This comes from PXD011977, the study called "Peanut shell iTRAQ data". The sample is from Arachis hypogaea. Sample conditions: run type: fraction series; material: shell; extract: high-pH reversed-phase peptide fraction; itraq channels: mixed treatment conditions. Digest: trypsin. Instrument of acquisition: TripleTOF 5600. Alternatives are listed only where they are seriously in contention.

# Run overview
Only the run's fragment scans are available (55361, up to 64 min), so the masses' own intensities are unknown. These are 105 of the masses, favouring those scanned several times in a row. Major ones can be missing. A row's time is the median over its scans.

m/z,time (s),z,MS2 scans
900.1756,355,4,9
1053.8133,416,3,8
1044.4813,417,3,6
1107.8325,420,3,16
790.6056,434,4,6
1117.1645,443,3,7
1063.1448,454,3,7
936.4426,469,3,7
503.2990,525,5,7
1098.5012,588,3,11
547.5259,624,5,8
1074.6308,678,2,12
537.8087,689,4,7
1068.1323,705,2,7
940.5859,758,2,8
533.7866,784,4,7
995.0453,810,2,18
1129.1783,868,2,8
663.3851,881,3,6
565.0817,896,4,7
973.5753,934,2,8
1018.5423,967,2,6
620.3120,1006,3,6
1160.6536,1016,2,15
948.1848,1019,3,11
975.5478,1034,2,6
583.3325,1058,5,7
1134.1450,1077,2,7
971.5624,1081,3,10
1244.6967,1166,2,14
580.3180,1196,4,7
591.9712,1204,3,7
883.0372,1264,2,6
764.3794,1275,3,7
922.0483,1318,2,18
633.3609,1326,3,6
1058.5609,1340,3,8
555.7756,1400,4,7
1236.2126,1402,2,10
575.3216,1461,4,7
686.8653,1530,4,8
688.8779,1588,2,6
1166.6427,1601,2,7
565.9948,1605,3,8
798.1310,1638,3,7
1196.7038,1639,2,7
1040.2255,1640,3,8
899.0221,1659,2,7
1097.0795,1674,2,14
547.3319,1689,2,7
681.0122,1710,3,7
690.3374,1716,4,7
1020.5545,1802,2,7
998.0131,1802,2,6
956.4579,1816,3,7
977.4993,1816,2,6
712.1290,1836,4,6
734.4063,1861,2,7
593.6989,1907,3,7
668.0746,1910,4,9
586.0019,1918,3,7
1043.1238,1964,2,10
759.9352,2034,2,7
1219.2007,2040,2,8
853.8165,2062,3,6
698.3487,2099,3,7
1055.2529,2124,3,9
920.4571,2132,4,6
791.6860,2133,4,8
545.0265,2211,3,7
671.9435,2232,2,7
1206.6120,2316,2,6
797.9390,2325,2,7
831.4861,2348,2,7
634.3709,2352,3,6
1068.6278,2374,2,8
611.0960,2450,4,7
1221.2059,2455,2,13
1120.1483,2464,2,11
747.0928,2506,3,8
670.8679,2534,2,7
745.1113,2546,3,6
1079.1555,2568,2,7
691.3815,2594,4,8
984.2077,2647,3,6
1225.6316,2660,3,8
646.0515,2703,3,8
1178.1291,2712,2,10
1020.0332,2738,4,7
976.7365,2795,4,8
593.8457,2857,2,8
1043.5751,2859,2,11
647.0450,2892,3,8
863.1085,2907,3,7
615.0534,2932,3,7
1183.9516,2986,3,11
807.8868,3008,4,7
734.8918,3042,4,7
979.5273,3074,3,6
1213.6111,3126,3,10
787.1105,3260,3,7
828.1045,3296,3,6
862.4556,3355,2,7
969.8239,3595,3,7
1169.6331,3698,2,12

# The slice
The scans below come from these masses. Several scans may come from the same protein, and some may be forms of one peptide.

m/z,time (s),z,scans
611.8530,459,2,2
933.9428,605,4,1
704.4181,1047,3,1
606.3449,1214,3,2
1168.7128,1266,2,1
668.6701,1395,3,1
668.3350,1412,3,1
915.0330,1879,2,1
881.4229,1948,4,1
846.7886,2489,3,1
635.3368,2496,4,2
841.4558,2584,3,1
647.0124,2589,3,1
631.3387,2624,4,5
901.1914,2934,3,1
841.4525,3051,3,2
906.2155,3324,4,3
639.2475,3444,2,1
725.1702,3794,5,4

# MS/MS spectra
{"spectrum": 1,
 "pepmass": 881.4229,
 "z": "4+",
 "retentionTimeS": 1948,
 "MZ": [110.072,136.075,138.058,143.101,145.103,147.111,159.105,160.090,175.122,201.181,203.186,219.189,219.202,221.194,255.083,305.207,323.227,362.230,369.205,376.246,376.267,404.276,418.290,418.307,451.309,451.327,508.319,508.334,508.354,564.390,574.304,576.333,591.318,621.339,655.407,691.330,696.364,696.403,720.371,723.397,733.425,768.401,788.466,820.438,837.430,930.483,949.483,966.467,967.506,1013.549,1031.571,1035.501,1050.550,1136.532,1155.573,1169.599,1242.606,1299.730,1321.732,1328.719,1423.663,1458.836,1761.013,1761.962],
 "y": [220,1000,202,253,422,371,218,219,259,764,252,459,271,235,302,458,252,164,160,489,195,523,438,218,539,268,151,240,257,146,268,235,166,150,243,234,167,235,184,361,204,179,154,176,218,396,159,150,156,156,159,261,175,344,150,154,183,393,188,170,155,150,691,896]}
Peak assignments: 451.309: y1, 508.334: y2, 655.407: y3, 1299.730: y9, 404.276: b1, 576.333: b3, 723.397: b4, 837.430: b5, 966.467: b6, 1035.501: b7-H2O, 1136.532: b8-H2O, 110.072: immonium H, 136.075: immonium Y
Candidate peptides: {"[+304.2054]-VGDFNESTYYM[+15.9949]EGNTGHPVFETAFGK[+304.2054] isolated at M+1": "more likely than not", "[+304.2054]-VGDFNESTYYM[+15.9949]EGN[+0.9840]TGHPVFETAFGK[+304.2054]": "less likely", "[+304.2054]-VGDFNESTYYMEGNTGH[+15.9949]PVFETAFGK[+304.2054] isolated at M+1": "less likely"}

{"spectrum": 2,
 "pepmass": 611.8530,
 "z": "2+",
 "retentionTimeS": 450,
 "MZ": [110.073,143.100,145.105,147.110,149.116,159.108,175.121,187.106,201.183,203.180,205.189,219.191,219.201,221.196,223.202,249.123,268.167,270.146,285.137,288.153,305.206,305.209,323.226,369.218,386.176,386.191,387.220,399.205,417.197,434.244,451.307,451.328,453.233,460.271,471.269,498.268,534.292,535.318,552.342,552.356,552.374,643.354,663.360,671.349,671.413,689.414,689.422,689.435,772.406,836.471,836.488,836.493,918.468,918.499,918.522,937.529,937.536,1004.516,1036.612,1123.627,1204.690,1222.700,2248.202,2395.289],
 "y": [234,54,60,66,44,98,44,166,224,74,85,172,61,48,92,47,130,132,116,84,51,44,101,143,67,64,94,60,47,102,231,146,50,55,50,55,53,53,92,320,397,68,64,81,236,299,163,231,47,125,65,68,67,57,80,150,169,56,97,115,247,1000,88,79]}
Peak assignments: 552.374: y2, 689.422: y3, 836.493: y4, 937.536: y5, 1036.612: y6, 1123.627: y7, 187.106: b2, 387.220: b4, 534.292: b5, 671.349: b6, 772.406: b7, 671.413: y3-H2O, 460.271: y5-H2O 2+, 268.167: b3-H2O, 369.218: b4-H2O, 643.354: a6, 1222.700: prec, 270.146: SVT-H2O internal, 288.153: SVT internal, 110.073: immonium H
Candidate peptides: {"VSVTFHTK[+304.2054]": "almost certain"}

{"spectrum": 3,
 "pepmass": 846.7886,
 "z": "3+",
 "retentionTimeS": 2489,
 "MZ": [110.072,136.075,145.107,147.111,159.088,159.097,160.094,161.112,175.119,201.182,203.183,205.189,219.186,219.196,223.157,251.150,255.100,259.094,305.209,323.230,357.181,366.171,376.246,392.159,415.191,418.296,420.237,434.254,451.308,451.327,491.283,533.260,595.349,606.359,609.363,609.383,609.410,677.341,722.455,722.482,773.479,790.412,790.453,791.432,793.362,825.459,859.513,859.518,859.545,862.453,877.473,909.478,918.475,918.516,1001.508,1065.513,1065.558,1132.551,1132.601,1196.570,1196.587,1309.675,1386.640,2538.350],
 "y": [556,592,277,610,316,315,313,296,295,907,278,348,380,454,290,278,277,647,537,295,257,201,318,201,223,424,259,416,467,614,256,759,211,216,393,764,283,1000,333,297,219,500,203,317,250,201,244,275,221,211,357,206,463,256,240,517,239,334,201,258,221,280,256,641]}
Peak assignments: 451.327: y1, 609.383: y3, 722.482: y4, 859.518: y5, 434.254: b1, 677.341: b3, 790.412: b4, 918.475: b5, 1065.513: b6, 1196.570: b7, 606.359: y9-H2O 2+, 1132.551: b7-CH4SO, 2538.350: prec, 110.072: immonium H, 305.209: tag ion
Candidate peptides: {"[+304.2054]-EQDIQM[+15.9949]MLAAEVHLGTK[+304.2054]": "almost certain"}

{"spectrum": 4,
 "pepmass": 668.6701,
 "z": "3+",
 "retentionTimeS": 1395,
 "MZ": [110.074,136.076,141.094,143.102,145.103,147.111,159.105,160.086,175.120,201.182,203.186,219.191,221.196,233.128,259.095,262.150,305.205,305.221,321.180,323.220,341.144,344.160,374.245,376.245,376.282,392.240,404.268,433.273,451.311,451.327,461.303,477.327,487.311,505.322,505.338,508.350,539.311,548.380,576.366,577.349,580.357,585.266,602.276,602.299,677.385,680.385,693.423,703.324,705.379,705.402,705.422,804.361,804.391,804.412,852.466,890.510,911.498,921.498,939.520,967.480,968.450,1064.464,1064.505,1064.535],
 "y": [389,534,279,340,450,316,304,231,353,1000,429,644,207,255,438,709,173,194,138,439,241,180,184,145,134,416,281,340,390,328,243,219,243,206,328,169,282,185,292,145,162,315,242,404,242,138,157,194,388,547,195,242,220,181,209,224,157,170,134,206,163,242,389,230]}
Peak assignments: 175.120: y1, 262.150: y2, 602.299: y5, 703.324: y6, 804.391: y7, 1064.505: y9, 392.240: b1, 505.322: b2, 576.366: b3, 705.402: b4, 852.466: b5, 939.520: b6, 585.266: y5-NH3, 487.311: b2-H2O, 921.498: b6-H2O, 477.327: a2, 548.380: a3, 341.144: PQD internal, 136.076: immonium Y
Candidate peptides: {"[+304.2054]-SLAEFSPYTTPQDSR isolated at M+1": "almost certain"}

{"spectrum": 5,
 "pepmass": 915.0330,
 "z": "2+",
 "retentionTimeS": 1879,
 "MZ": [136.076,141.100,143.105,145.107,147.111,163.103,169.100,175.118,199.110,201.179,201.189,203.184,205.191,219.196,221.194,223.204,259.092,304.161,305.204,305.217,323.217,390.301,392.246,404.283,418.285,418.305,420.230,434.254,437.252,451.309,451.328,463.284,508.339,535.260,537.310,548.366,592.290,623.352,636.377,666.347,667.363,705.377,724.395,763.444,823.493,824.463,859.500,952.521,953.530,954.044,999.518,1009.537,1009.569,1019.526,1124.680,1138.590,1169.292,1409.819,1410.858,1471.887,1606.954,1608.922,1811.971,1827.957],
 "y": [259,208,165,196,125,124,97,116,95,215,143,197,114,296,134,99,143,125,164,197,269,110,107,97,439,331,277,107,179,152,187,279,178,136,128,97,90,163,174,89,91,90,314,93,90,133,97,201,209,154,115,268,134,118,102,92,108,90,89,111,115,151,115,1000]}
Peak assignments: 508.339: y2, 1124.680: y7, 1409.819: y10, 535.260: b2, 592.290: b3, 705.377: b4, 392.246: a1, 136.076: immonium Y
Candidate peptides: {"[+304.2054]-N[+0.9840]DGIYIINLGK[+304.2054]": "more likely than not"}

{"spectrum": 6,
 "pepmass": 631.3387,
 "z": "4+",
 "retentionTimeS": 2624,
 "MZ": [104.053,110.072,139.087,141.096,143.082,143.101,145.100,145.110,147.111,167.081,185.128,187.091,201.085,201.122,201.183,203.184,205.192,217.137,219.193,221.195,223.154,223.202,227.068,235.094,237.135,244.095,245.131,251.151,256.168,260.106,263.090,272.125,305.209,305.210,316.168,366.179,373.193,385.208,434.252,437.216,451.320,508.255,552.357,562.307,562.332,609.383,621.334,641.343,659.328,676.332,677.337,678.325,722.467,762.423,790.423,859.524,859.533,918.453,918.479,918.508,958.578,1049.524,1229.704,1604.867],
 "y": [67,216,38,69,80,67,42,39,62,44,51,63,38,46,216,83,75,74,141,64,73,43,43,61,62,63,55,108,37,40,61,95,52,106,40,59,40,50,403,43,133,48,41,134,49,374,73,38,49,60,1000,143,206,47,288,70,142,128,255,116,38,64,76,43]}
Relative to scan 3, the neutral mass is about 16.02 Da lighter. Recurring here: scan 3's b1, b3, b4, b5, y1, y3, y4 and y5.
Peak assignments: 451.320: y1, 552.357: y2, 609.383: y3, 722.467: y4, 859.533: y5, 958.578: y6, 1229.704: y9, 1604.867: y12, 434.252: b1, 562.307: b2, 677.337: b3, 790.423: b4, 918.479: b5, 1049.524: b6, 659.328: b3-H2O, 762.423: a4, 143.082: AA internal, 185.128: LA internal, 201.085: AE internal, 217.137: ML-CO internal, 223.154: HL-CO internal, 237.135: VH internal, 245.131: ML internal, 251.151: HL internal, 260.106: QM internal, 272.125: AAE internal, 316.168: MLA internal, 385.208: LAAE internal, 104.053: immonium M, 110.072: immonium H, 305.210: tag ion
Candidate peptides: {"[+304.2054]-EQDIQMMLAAEVHLGTK[+304.2054]": "almost certain"}

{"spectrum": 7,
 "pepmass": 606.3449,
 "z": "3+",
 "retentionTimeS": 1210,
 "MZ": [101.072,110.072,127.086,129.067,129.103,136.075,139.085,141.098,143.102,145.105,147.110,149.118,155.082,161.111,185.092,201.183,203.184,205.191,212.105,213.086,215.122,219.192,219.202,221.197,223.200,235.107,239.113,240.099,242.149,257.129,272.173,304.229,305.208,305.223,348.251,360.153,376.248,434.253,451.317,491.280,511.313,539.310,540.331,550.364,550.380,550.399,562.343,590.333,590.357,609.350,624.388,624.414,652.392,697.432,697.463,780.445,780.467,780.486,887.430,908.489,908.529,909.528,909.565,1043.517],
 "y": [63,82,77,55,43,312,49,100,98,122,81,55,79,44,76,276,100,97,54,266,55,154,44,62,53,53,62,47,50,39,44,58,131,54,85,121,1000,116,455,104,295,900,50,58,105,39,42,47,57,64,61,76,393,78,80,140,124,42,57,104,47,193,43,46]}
Peak assignments: 451.317: y1, 550.380: y2, 909.528: y5, 376.248: b1, 539.310: b2, 652.392: b3, 780.445: b4, 348.251: a1, 511.313: a2, 185.092: PD-CO internal, 213.086: PD internal, 242.149: LQ internal, 360.153: PDF internal, 101.072: immonium Q, 136.075: immonium Y
Candidate peptides: {"[+304.2054]-AYLQQPDFVK[+304.2054]": "almost certain"}

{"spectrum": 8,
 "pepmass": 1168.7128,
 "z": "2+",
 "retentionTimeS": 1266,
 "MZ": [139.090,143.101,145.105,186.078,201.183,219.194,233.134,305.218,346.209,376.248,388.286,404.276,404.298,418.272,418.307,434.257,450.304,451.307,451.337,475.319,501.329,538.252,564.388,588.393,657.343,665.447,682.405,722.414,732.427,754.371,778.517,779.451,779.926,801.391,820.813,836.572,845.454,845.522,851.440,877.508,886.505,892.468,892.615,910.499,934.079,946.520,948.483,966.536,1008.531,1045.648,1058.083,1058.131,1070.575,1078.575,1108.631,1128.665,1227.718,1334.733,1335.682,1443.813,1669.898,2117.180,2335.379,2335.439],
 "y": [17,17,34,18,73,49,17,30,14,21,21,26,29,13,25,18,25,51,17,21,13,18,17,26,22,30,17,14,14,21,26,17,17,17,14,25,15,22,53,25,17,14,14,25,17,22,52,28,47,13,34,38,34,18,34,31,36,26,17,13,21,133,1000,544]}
Peak assignments: none
Candidate peptides: no reliable match

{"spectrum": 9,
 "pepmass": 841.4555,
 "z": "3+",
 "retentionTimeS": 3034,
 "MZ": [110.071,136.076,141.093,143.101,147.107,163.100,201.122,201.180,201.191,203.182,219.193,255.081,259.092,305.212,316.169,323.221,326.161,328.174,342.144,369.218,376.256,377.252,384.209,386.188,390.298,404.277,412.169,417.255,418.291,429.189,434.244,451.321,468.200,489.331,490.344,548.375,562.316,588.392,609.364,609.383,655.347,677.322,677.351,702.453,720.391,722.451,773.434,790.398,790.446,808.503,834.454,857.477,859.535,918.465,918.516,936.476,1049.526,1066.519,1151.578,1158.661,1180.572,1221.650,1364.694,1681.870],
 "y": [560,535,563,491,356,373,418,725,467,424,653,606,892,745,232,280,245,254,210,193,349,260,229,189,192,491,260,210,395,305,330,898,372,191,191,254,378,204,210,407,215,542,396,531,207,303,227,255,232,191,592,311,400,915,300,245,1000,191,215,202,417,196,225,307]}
Same neutral mass as scan 6, at another charge, but 7 min later. The peaks in common include that scan's b2, b3, b6, y1 and y5.
Peak assignments: 451.321: y1, 859.535: y5, 562.316: b2, 677.351: b3, 1049.526: b6, 1180.572: b7, 1364.694: b9, 316.169: MLA internal, 110.071: immonium H, 305.212: tag ion
Candidate peptides: {"[+304.2054]-EQDIQMMLAAEVHLGTK[+304.2054]": "almost certain"}

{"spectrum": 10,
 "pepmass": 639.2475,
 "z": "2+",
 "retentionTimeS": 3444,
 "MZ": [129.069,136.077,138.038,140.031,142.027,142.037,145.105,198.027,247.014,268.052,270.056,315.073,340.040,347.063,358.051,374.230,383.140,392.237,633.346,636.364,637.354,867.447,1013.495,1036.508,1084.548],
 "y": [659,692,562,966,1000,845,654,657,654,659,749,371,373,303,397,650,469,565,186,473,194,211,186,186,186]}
Peak assignments: none
Candidate peptides: no peptide assigned

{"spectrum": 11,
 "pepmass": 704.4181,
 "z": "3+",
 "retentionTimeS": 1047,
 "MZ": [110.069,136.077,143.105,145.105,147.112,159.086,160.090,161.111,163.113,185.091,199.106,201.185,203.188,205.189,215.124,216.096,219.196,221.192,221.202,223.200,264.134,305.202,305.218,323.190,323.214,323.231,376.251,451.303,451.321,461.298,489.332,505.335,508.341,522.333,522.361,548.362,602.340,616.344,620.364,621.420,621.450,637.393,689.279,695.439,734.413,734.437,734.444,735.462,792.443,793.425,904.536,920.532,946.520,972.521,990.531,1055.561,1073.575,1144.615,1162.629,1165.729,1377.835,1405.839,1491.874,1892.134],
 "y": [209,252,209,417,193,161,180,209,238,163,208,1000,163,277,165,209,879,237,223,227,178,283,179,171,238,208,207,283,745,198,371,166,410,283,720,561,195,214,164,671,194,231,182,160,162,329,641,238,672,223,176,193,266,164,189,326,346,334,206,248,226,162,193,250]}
Peak assignments: 451.321: y1, 548.362: y2, 734.444: y3, 946.520: y5, 505.335: b2, 620.364: b3, 1165.729: b5, 1377.835: b7, 602.340: b3-H2O
Candidate peptides: {"[+304.2054]-TVDLK[+304.2054]PDWPK[+304.2054]": "almost certain"}

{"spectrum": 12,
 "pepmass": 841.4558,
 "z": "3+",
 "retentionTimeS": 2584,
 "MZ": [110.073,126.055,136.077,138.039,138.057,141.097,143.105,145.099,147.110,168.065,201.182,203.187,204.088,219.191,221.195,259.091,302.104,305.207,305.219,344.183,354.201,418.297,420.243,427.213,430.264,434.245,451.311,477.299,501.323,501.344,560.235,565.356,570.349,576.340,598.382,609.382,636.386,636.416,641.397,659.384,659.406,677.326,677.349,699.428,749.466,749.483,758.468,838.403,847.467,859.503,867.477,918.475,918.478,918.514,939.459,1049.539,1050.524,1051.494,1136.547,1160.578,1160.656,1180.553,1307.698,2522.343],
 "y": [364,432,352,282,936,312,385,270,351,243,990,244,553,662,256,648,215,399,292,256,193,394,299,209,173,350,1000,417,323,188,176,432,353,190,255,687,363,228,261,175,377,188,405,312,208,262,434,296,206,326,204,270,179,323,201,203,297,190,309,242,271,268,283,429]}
Same neutral mass as scan 6, in a different charge state. Recurring here: that scan's b1, b3, b5, y1 and y3.
Peak assignments: 451.311: y1, 609.382: y3, 430.264: y5 2+, 434.245: b1, 677.326: b3, 918.478: b5, 1180.553: b7, 2522.343: prec, 110.073: immonium H
Candidate peptides: {"[+304.2054]-EQDIQMMLAAEVHLGTK[+304.2054]": "highly likely"}

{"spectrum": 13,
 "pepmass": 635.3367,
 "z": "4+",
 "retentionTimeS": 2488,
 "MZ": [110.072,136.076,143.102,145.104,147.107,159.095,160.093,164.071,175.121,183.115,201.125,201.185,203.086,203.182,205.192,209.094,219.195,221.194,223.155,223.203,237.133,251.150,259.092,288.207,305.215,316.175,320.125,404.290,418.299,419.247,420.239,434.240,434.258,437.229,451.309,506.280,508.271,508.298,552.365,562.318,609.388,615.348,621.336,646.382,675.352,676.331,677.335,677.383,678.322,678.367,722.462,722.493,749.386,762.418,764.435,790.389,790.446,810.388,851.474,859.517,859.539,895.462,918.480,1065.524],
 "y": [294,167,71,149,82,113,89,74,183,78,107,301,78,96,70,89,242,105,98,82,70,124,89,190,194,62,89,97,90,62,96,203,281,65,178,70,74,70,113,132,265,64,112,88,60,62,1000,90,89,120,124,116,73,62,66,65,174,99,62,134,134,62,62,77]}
Same neutral mass as scan 3, at another charge and at about the same time. Shared peaks include that scan's b1, b3, b5, b6 and y3.
Peak assignments: 451.309: y1, 552.365: y2, 609.388: y3, 722.462: y4, 859.539: y5, 621.336: y14 3+, 434.258: b1, 562.318: b2, 677.335: b3, 918.480: b5, 1065.524: b6, 110.072: immonium H, 305.215: tag ion
Candidate peptides: {"[+304.2054]-EQDIQM[+15.9949]MLAAEVHLGTK[+304.2054]": "more likely than not", "[+304.2054]-EQDIQMM[+15.9949]LAAEVHLGTK[+304.2054]": "less likely"}

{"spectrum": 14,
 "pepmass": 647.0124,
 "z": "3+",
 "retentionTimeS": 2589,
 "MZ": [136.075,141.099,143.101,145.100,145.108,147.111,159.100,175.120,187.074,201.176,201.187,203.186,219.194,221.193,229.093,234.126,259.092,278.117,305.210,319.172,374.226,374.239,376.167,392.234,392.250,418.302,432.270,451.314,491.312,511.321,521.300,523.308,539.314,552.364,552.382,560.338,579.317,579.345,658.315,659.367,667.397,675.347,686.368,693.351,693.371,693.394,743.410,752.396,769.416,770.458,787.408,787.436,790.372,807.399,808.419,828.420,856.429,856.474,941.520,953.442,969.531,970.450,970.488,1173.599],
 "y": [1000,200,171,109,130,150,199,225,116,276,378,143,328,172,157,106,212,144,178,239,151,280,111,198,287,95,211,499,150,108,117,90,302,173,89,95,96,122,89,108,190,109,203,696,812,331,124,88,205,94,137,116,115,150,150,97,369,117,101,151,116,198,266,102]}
Peak assignments: 175.120: y1, 319.172: y3, 579.317: y5, 807.399: y7, 970.488: y8, 392.250: b1, 491.312: b2, 693.371: b4, 856.429: b5, 969.531: b6, 675.347: y6-H2O, 790.372: y7-NH3, 953.442: y8-NH3, 560.338: b3-H2O, 941.520: a6, 136.075: immonium Y, 305.210: tag ion
Candidate peptides: {"[+304.2054]-SVSDYLYNNFLSGR": "almost certain"}

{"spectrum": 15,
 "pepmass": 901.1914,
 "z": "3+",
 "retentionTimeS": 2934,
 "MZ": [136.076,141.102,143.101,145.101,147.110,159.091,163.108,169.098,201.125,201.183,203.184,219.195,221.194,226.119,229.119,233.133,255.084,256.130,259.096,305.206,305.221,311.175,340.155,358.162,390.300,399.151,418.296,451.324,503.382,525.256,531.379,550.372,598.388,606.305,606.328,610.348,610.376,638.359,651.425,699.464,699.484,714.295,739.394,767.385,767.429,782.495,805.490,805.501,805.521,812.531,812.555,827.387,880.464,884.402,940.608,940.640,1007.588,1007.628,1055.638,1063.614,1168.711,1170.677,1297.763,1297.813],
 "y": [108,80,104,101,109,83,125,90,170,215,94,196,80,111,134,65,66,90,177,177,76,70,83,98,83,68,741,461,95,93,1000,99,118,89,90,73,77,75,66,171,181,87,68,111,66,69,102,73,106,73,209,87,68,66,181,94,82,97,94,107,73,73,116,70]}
Peak assignments: 451.324: y1, 651.425: y3, 805.501: y5, 1063.614: y9, 767.429: y13 2+, 418.296: b1, 531.379: b2, 699.464: b4, 812.555: b5, 940.608: b6, 1055.638: b7, 1168.711: b8, 1297.763: b9, 390.300: a1, 503.382: a2, 141.102: PA-CO internal, 169.098: PA internal, 229.119: N[+0.9840]I internal, 256.130: PGT internal, 358.162: N[+0.9840]IE internal
Candidate peptides: {"[+304.2054]-LIPAIQN[+0.9840]IEIVEGSGGPGTVK[+304.2054]": "almost certain"}

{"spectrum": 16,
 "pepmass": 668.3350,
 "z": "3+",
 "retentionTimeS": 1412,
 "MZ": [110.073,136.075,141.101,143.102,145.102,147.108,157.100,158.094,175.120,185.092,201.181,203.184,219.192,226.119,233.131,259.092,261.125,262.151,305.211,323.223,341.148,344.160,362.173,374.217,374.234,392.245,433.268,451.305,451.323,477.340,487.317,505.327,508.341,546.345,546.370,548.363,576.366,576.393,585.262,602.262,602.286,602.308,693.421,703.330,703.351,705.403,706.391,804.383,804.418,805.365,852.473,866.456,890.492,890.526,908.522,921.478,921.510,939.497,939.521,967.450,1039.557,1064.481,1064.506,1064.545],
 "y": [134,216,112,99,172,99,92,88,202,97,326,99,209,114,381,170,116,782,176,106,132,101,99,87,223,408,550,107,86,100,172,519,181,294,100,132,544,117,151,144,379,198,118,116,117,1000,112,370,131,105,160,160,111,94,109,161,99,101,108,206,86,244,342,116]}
Peak assignments: 175.120: y1, 262.151: y2, 602.286: y5, 703.330: y6, 804.383: y7, 967.450: y8, 1064.506: y9, 392.245: b1, 505.327: b2, 576.366: b3, 705.403: b4, 852.473: b5, 939.497: b6, 158.094: y1-NH3, 585.262: y5-NH3, 487.317: b2-H2O, 921.510: b6-H2O, 477.340: a2, 548.363: a3, 185.092: SP internal, 226.119: PQ internal, 261.125: PY internal, 344.160: PYT-H2O internal, 362.173: PYT internal, 136.075: immonium Y, 305.211: tag ion
Candidate peptides: {"[+304.2054]-SLAEFSPYTTPQDSR": "almost certain"}

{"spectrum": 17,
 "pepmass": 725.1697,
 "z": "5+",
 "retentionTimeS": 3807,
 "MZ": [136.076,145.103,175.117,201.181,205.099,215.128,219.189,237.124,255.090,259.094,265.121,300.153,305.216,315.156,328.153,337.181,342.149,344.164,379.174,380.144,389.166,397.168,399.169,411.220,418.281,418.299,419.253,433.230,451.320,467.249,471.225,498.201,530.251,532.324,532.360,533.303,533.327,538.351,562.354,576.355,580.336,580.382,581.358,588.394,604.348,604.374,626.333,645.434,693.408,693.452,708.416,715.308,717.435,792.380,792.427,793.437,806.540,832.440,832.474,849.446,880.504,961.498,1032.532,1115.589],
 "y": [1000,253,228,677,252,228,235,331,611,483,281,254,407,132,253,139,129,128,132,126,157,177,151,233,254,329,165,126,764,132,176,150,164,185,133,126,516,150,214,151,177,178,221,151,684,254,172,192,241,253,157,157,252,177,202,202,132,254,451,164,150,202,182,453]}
Peak assignments: 451.320: y1, 693.452: y3, 806.540: y4, 532.324: y6 2+, 418.299: b1, 533.327: b2, 717.435: b4, 832.474: b5, 961.498: b6, 1032.532: b7, 562.354: y2-H2O, 1115.589: b8-H2O, 576.355: a3, 380.144: TYD internal, 136.076: immonium Y, 305.216: tag ion
Candidate peptides: {"[+304.2054]-IDAIDEATYTYDYTISGGTGFQEILEK[+304.2054]": "highly likely"}

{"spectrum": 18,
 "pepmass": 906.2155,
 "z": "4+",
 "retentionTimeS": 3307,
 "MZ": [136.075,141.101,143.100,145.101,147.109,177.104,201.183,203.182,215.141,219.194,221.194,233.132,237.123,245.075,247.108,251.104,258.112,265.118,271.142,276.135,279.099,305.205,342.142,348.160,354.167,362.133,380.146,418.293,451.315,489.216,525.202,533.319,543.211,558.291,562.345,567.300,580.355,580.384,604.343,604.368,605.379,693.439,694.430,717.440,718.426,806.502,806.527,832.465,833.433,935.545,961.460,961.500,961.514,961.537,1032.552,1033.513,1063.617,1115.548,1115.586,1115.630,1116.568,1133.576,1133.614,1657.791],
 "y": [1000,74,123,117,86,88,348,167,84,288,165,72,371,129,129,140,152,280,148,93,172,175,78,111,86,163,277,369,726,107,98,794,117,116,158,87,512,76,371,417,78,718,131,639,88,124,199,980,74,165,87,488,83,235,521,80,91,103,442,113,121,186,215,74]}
The same neutral mass as scan 17, in a different charge state, but 8 min earlier. The peaks in common include that scan's b2, b4, b5, b6, b7, y1, y3 and y4.
Peak assignments: 451.315: y1, 580.355: y2, 693.439: y3, 806.527: y4, 1063.617: y6, 418.293: b1, 533.319: b2, 604.368: b3, 717.440: b4, 832.465: b5, 961.514: b6, 1032.552: b7, 1133.576: b8, 562.345: y2-H2O, 833.433: y13-NH3 2+, 1115.586: b8-H2O, 1657.791: b12-H2O, 237.123: TY-CO internal, 245.075: DE internal, 247.108: TY-H2O internal, 265.118: TY internal, 362.133: TYD-H2O internal, 380.146: TYD internal, 136.075: immonium Y
Candidate peptides: {"[+304.2054]-IDAIDEATYTYDYTISGGTGFQEILEK[+304.2054]": "almost certain"}

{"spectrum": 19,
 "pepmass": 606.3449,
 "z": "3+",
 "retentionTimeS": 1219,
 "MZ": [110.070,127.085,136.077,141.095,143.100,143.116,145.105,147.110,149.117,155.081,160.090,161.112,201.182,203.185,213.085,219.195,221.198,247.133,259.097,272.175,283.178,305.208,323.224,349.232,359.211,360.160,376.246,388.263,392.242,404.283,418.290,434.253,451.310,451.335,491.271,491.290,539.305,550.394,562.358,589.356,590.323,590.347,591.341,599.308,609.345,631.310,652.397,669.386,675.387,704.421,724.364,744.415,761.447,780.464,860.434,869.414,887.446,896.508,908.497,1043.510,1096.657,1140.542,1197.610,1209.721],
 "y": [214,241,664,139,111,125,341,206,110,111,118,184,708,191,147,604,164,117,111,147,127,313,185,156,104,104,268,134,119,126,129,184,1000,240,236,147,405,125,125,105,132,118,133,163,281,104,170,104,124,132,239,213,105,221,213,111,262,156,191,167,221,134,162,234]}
The same precursor as scan 7 and at about the same time. Shared peaks include that scan's b1, b2, b3 and y1.
Peak assignments: 451.310: y1, 550.394: y2, 349.232: y3 2+, 376.246: b1, 539.305: b2, 652.397: b3, 780.464: b4, 908.497: b5, 136.077: immonium Y
Candidate peptides: {"[+304.2054]-AYLQQPDFVK[+304.2054]": "almost certain"}

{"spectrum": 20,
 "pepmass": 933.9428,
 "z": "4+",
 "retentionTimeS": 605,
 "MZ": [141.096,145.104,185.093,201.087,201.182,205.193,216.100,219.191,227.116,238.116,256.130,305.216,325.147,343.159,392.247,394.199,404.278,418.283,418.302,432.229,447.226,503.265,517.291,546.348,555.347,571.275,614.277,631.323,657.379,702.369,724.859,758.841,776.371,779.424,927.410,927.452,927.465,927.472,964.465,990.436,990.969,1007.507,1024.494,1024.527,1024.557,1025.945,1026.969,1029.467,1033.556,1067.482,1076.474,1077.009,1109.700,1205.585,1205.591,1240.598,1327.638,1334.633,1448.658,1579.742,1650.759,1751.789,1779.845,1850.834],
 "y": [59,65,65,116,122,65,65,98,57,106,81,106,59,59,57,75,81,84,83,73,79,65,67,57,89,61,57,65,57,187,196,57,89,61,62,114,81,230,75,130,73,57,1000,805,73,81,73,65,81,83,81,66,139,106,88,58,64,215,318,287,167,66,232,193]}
Peak assignments: 432.229: y3, 503.265: y4, 631.323: y5, 702.369: y6, 927.465: y8, 1024.527: y9, 1029.467: y29 3+, 418.302: b1, 546.348: b2, 1033.556: b6, 517.291: b6 2+, 1205.591: b8, 1334.633: b9, 724.859: b10 2+, 1579.742: b11, 1650.759: b12, 1779.845: b13, 1850.834: b14, 990.436: b15 2+, 1076.474: b17 2+, 614.277: y5-NH3, 1007.507: y9-NH3, 1067.482: b17-H2O 2+, 185.093: PS internal, 201.087: AE internal, 216.100: SQ internal, 256.130: PSA internal, 305.216: tag ion
Candidate peptides: {"[+304.2054]-IQTRDDGDENMAEAEATPSASSQPPQAQAQER": "almost certain"}

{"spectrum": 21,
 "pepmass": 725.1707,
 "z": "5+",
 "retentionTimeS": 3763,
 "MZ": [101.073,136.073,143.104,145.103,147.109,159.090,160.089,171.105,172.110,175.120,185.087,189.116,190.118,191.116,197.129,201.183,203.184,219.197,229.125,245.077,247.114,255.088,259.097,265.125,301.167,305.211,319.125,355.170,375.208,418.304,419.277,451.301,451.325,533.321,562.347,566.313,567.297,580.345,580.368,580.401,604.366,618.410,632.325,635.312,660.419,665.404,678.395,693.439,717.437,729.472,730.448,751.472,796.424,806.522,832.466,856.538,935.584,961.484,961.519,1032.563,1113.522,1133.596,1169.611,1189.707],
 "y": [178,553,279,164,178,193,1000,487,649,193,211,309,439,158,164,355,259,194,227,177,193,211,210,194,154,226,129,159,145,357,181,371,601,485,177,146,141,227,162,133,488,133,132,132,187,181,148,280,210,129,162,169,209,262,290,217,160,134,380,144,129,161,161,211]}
Same precursor as scan 17. Shared peaks include that scan's b1, b2, b4, b5, b6, y1, y3 and y4.
Peak assignments: 451.325: y1, 580.368: y2, 693.439: y3, 806.522: y4, 935.584: y5, 418.304: b1, 533.321: b2, 604.366: b3, 717.437: b4, 832.466: b5, 961.519: b6, 1032.563: b7, 1133.596: b8, 562.347: y2-H2O, 136.073: immonium Y
Candidate peptides: {"[+304.2054]-IDAIDEATYTYDYTISGGTGFQEILEK[+304.2054]": "almost certain"}

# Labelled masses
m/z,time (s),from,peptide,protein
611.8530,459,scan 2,VSVTFHTK[+304.2054],Ara h 8 allergen isoform (B0YIU5)
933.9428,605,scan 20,[+304.2054]-IQTRDDGDENMAEAEATPSASSQPPQAQAQER,STI1 domain-containing protein (A0A445ER99)
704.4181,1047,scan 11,[+304.2054]-TVDLK[+304.2054]PDWPK[+304.2054],STI1 domain-containing protein (A0A445ER99)
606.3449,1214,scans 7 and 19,[+304.2054]-AYLQQPDFVK[+304.2054],STI1 domain-containing protein (A0A445ER99)
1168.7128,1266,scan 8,no label,-
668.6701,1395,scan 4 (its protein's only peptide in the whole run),[+304.2054]-SLAEFSPYTTPQDSR isolated at M+1,Apoptosis inhibitor 5 (A0A445DQT5) (rests on one peptide)
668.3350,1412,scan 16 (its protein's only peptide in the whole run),[+304.2054]-SLAEFSPYTTPQDSR,Apoptosis inhibitor 5 (A0A445DQT5) (rests on one peptide)
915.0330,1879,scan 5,[+304.2054]-N[+0.9840]DGIYIINLGK[+304.2054] (uncertain),"Small ribosomal subunit protein uS2 (A0A445EGC9), if the peptide is right"
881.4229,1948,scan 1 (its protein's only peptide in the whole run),[+304.2054]-VGDFNESTYYM[+15.9949]EGNTGHPVFETAFGK[+304.2054] isolated at M+1 (modification uncertain),Beta-ureidopropionase (A0A445DRU5) (rests on one peptide)
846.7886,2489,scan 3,[+304.2054]-EQDIQM[+15.9949]MLAAEVHLGTK[+304.2054],Small ribosomal subunit protein uS2 (A0A445EGC9)
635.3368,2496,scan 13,[+304.2054]-EQDIQM[+15.9949]MLAAEVHLGTK[+304.2054] (site uncertain),Small ribosomal subunit protein uS2 (A0A445EGC9)
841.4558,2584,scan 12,[+304.2054]-EQDIQMMLAAEVHLGTK[+304.2054],Small ribosomal subunit protein uS2 (A0A445EGC9)
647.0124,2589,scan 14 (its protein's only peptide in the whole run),[+304.2054]-SVSDYLYNNFLSGR,chitinase (A0A445BDJ4) (rests on one peptide)
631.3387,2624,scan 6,[+304.2054]-EQDIQMMLAAEVHLGTK[+304.2054],Small ribosomal subunit protein uS2 (A0A445EGC9)
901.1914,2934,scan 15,[+304.2054]-LIPAIQN[+0.9840]IEIVEGSGGPGTVK[+304.2054],a variant or close relative of Ara h 8 allergen isoform (B0YIU5)
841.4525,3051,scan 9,[+304.2054]-EQDIQMMLAAEVHLGTK[+304.2054],Small ribosomal subunit protein uS2 (A0A445EGC9)
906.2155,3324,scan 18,[+304.2054]-IDAIDEATYTYDYTISGGTGFQEILEK[+304.2054],Ara h 8 allergen isoform (B0YIU5)
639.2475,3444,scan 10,no label,-
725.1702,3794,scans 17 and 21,[+304.2054]-IDAIDEATYTYDYTISGGTGFQEILEK[+304.2054],Ara h 8 allergen isoform (B0YIU5)

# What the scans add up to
- Scans 2, 15, 17, 18 and 21: 3 peptides of Ara h 8 allergen isoform (Ahy_Scaffold6g108211, B0YIU5) or of its close relatives.
- Scans 7, 11, 19 and 20: 3 peptides of STI1 domain-containing protein (Ahy_A01g002740, A0A445ER99). These scans cover residues 62-71, 149-158 and 191-222 of its 585 residues.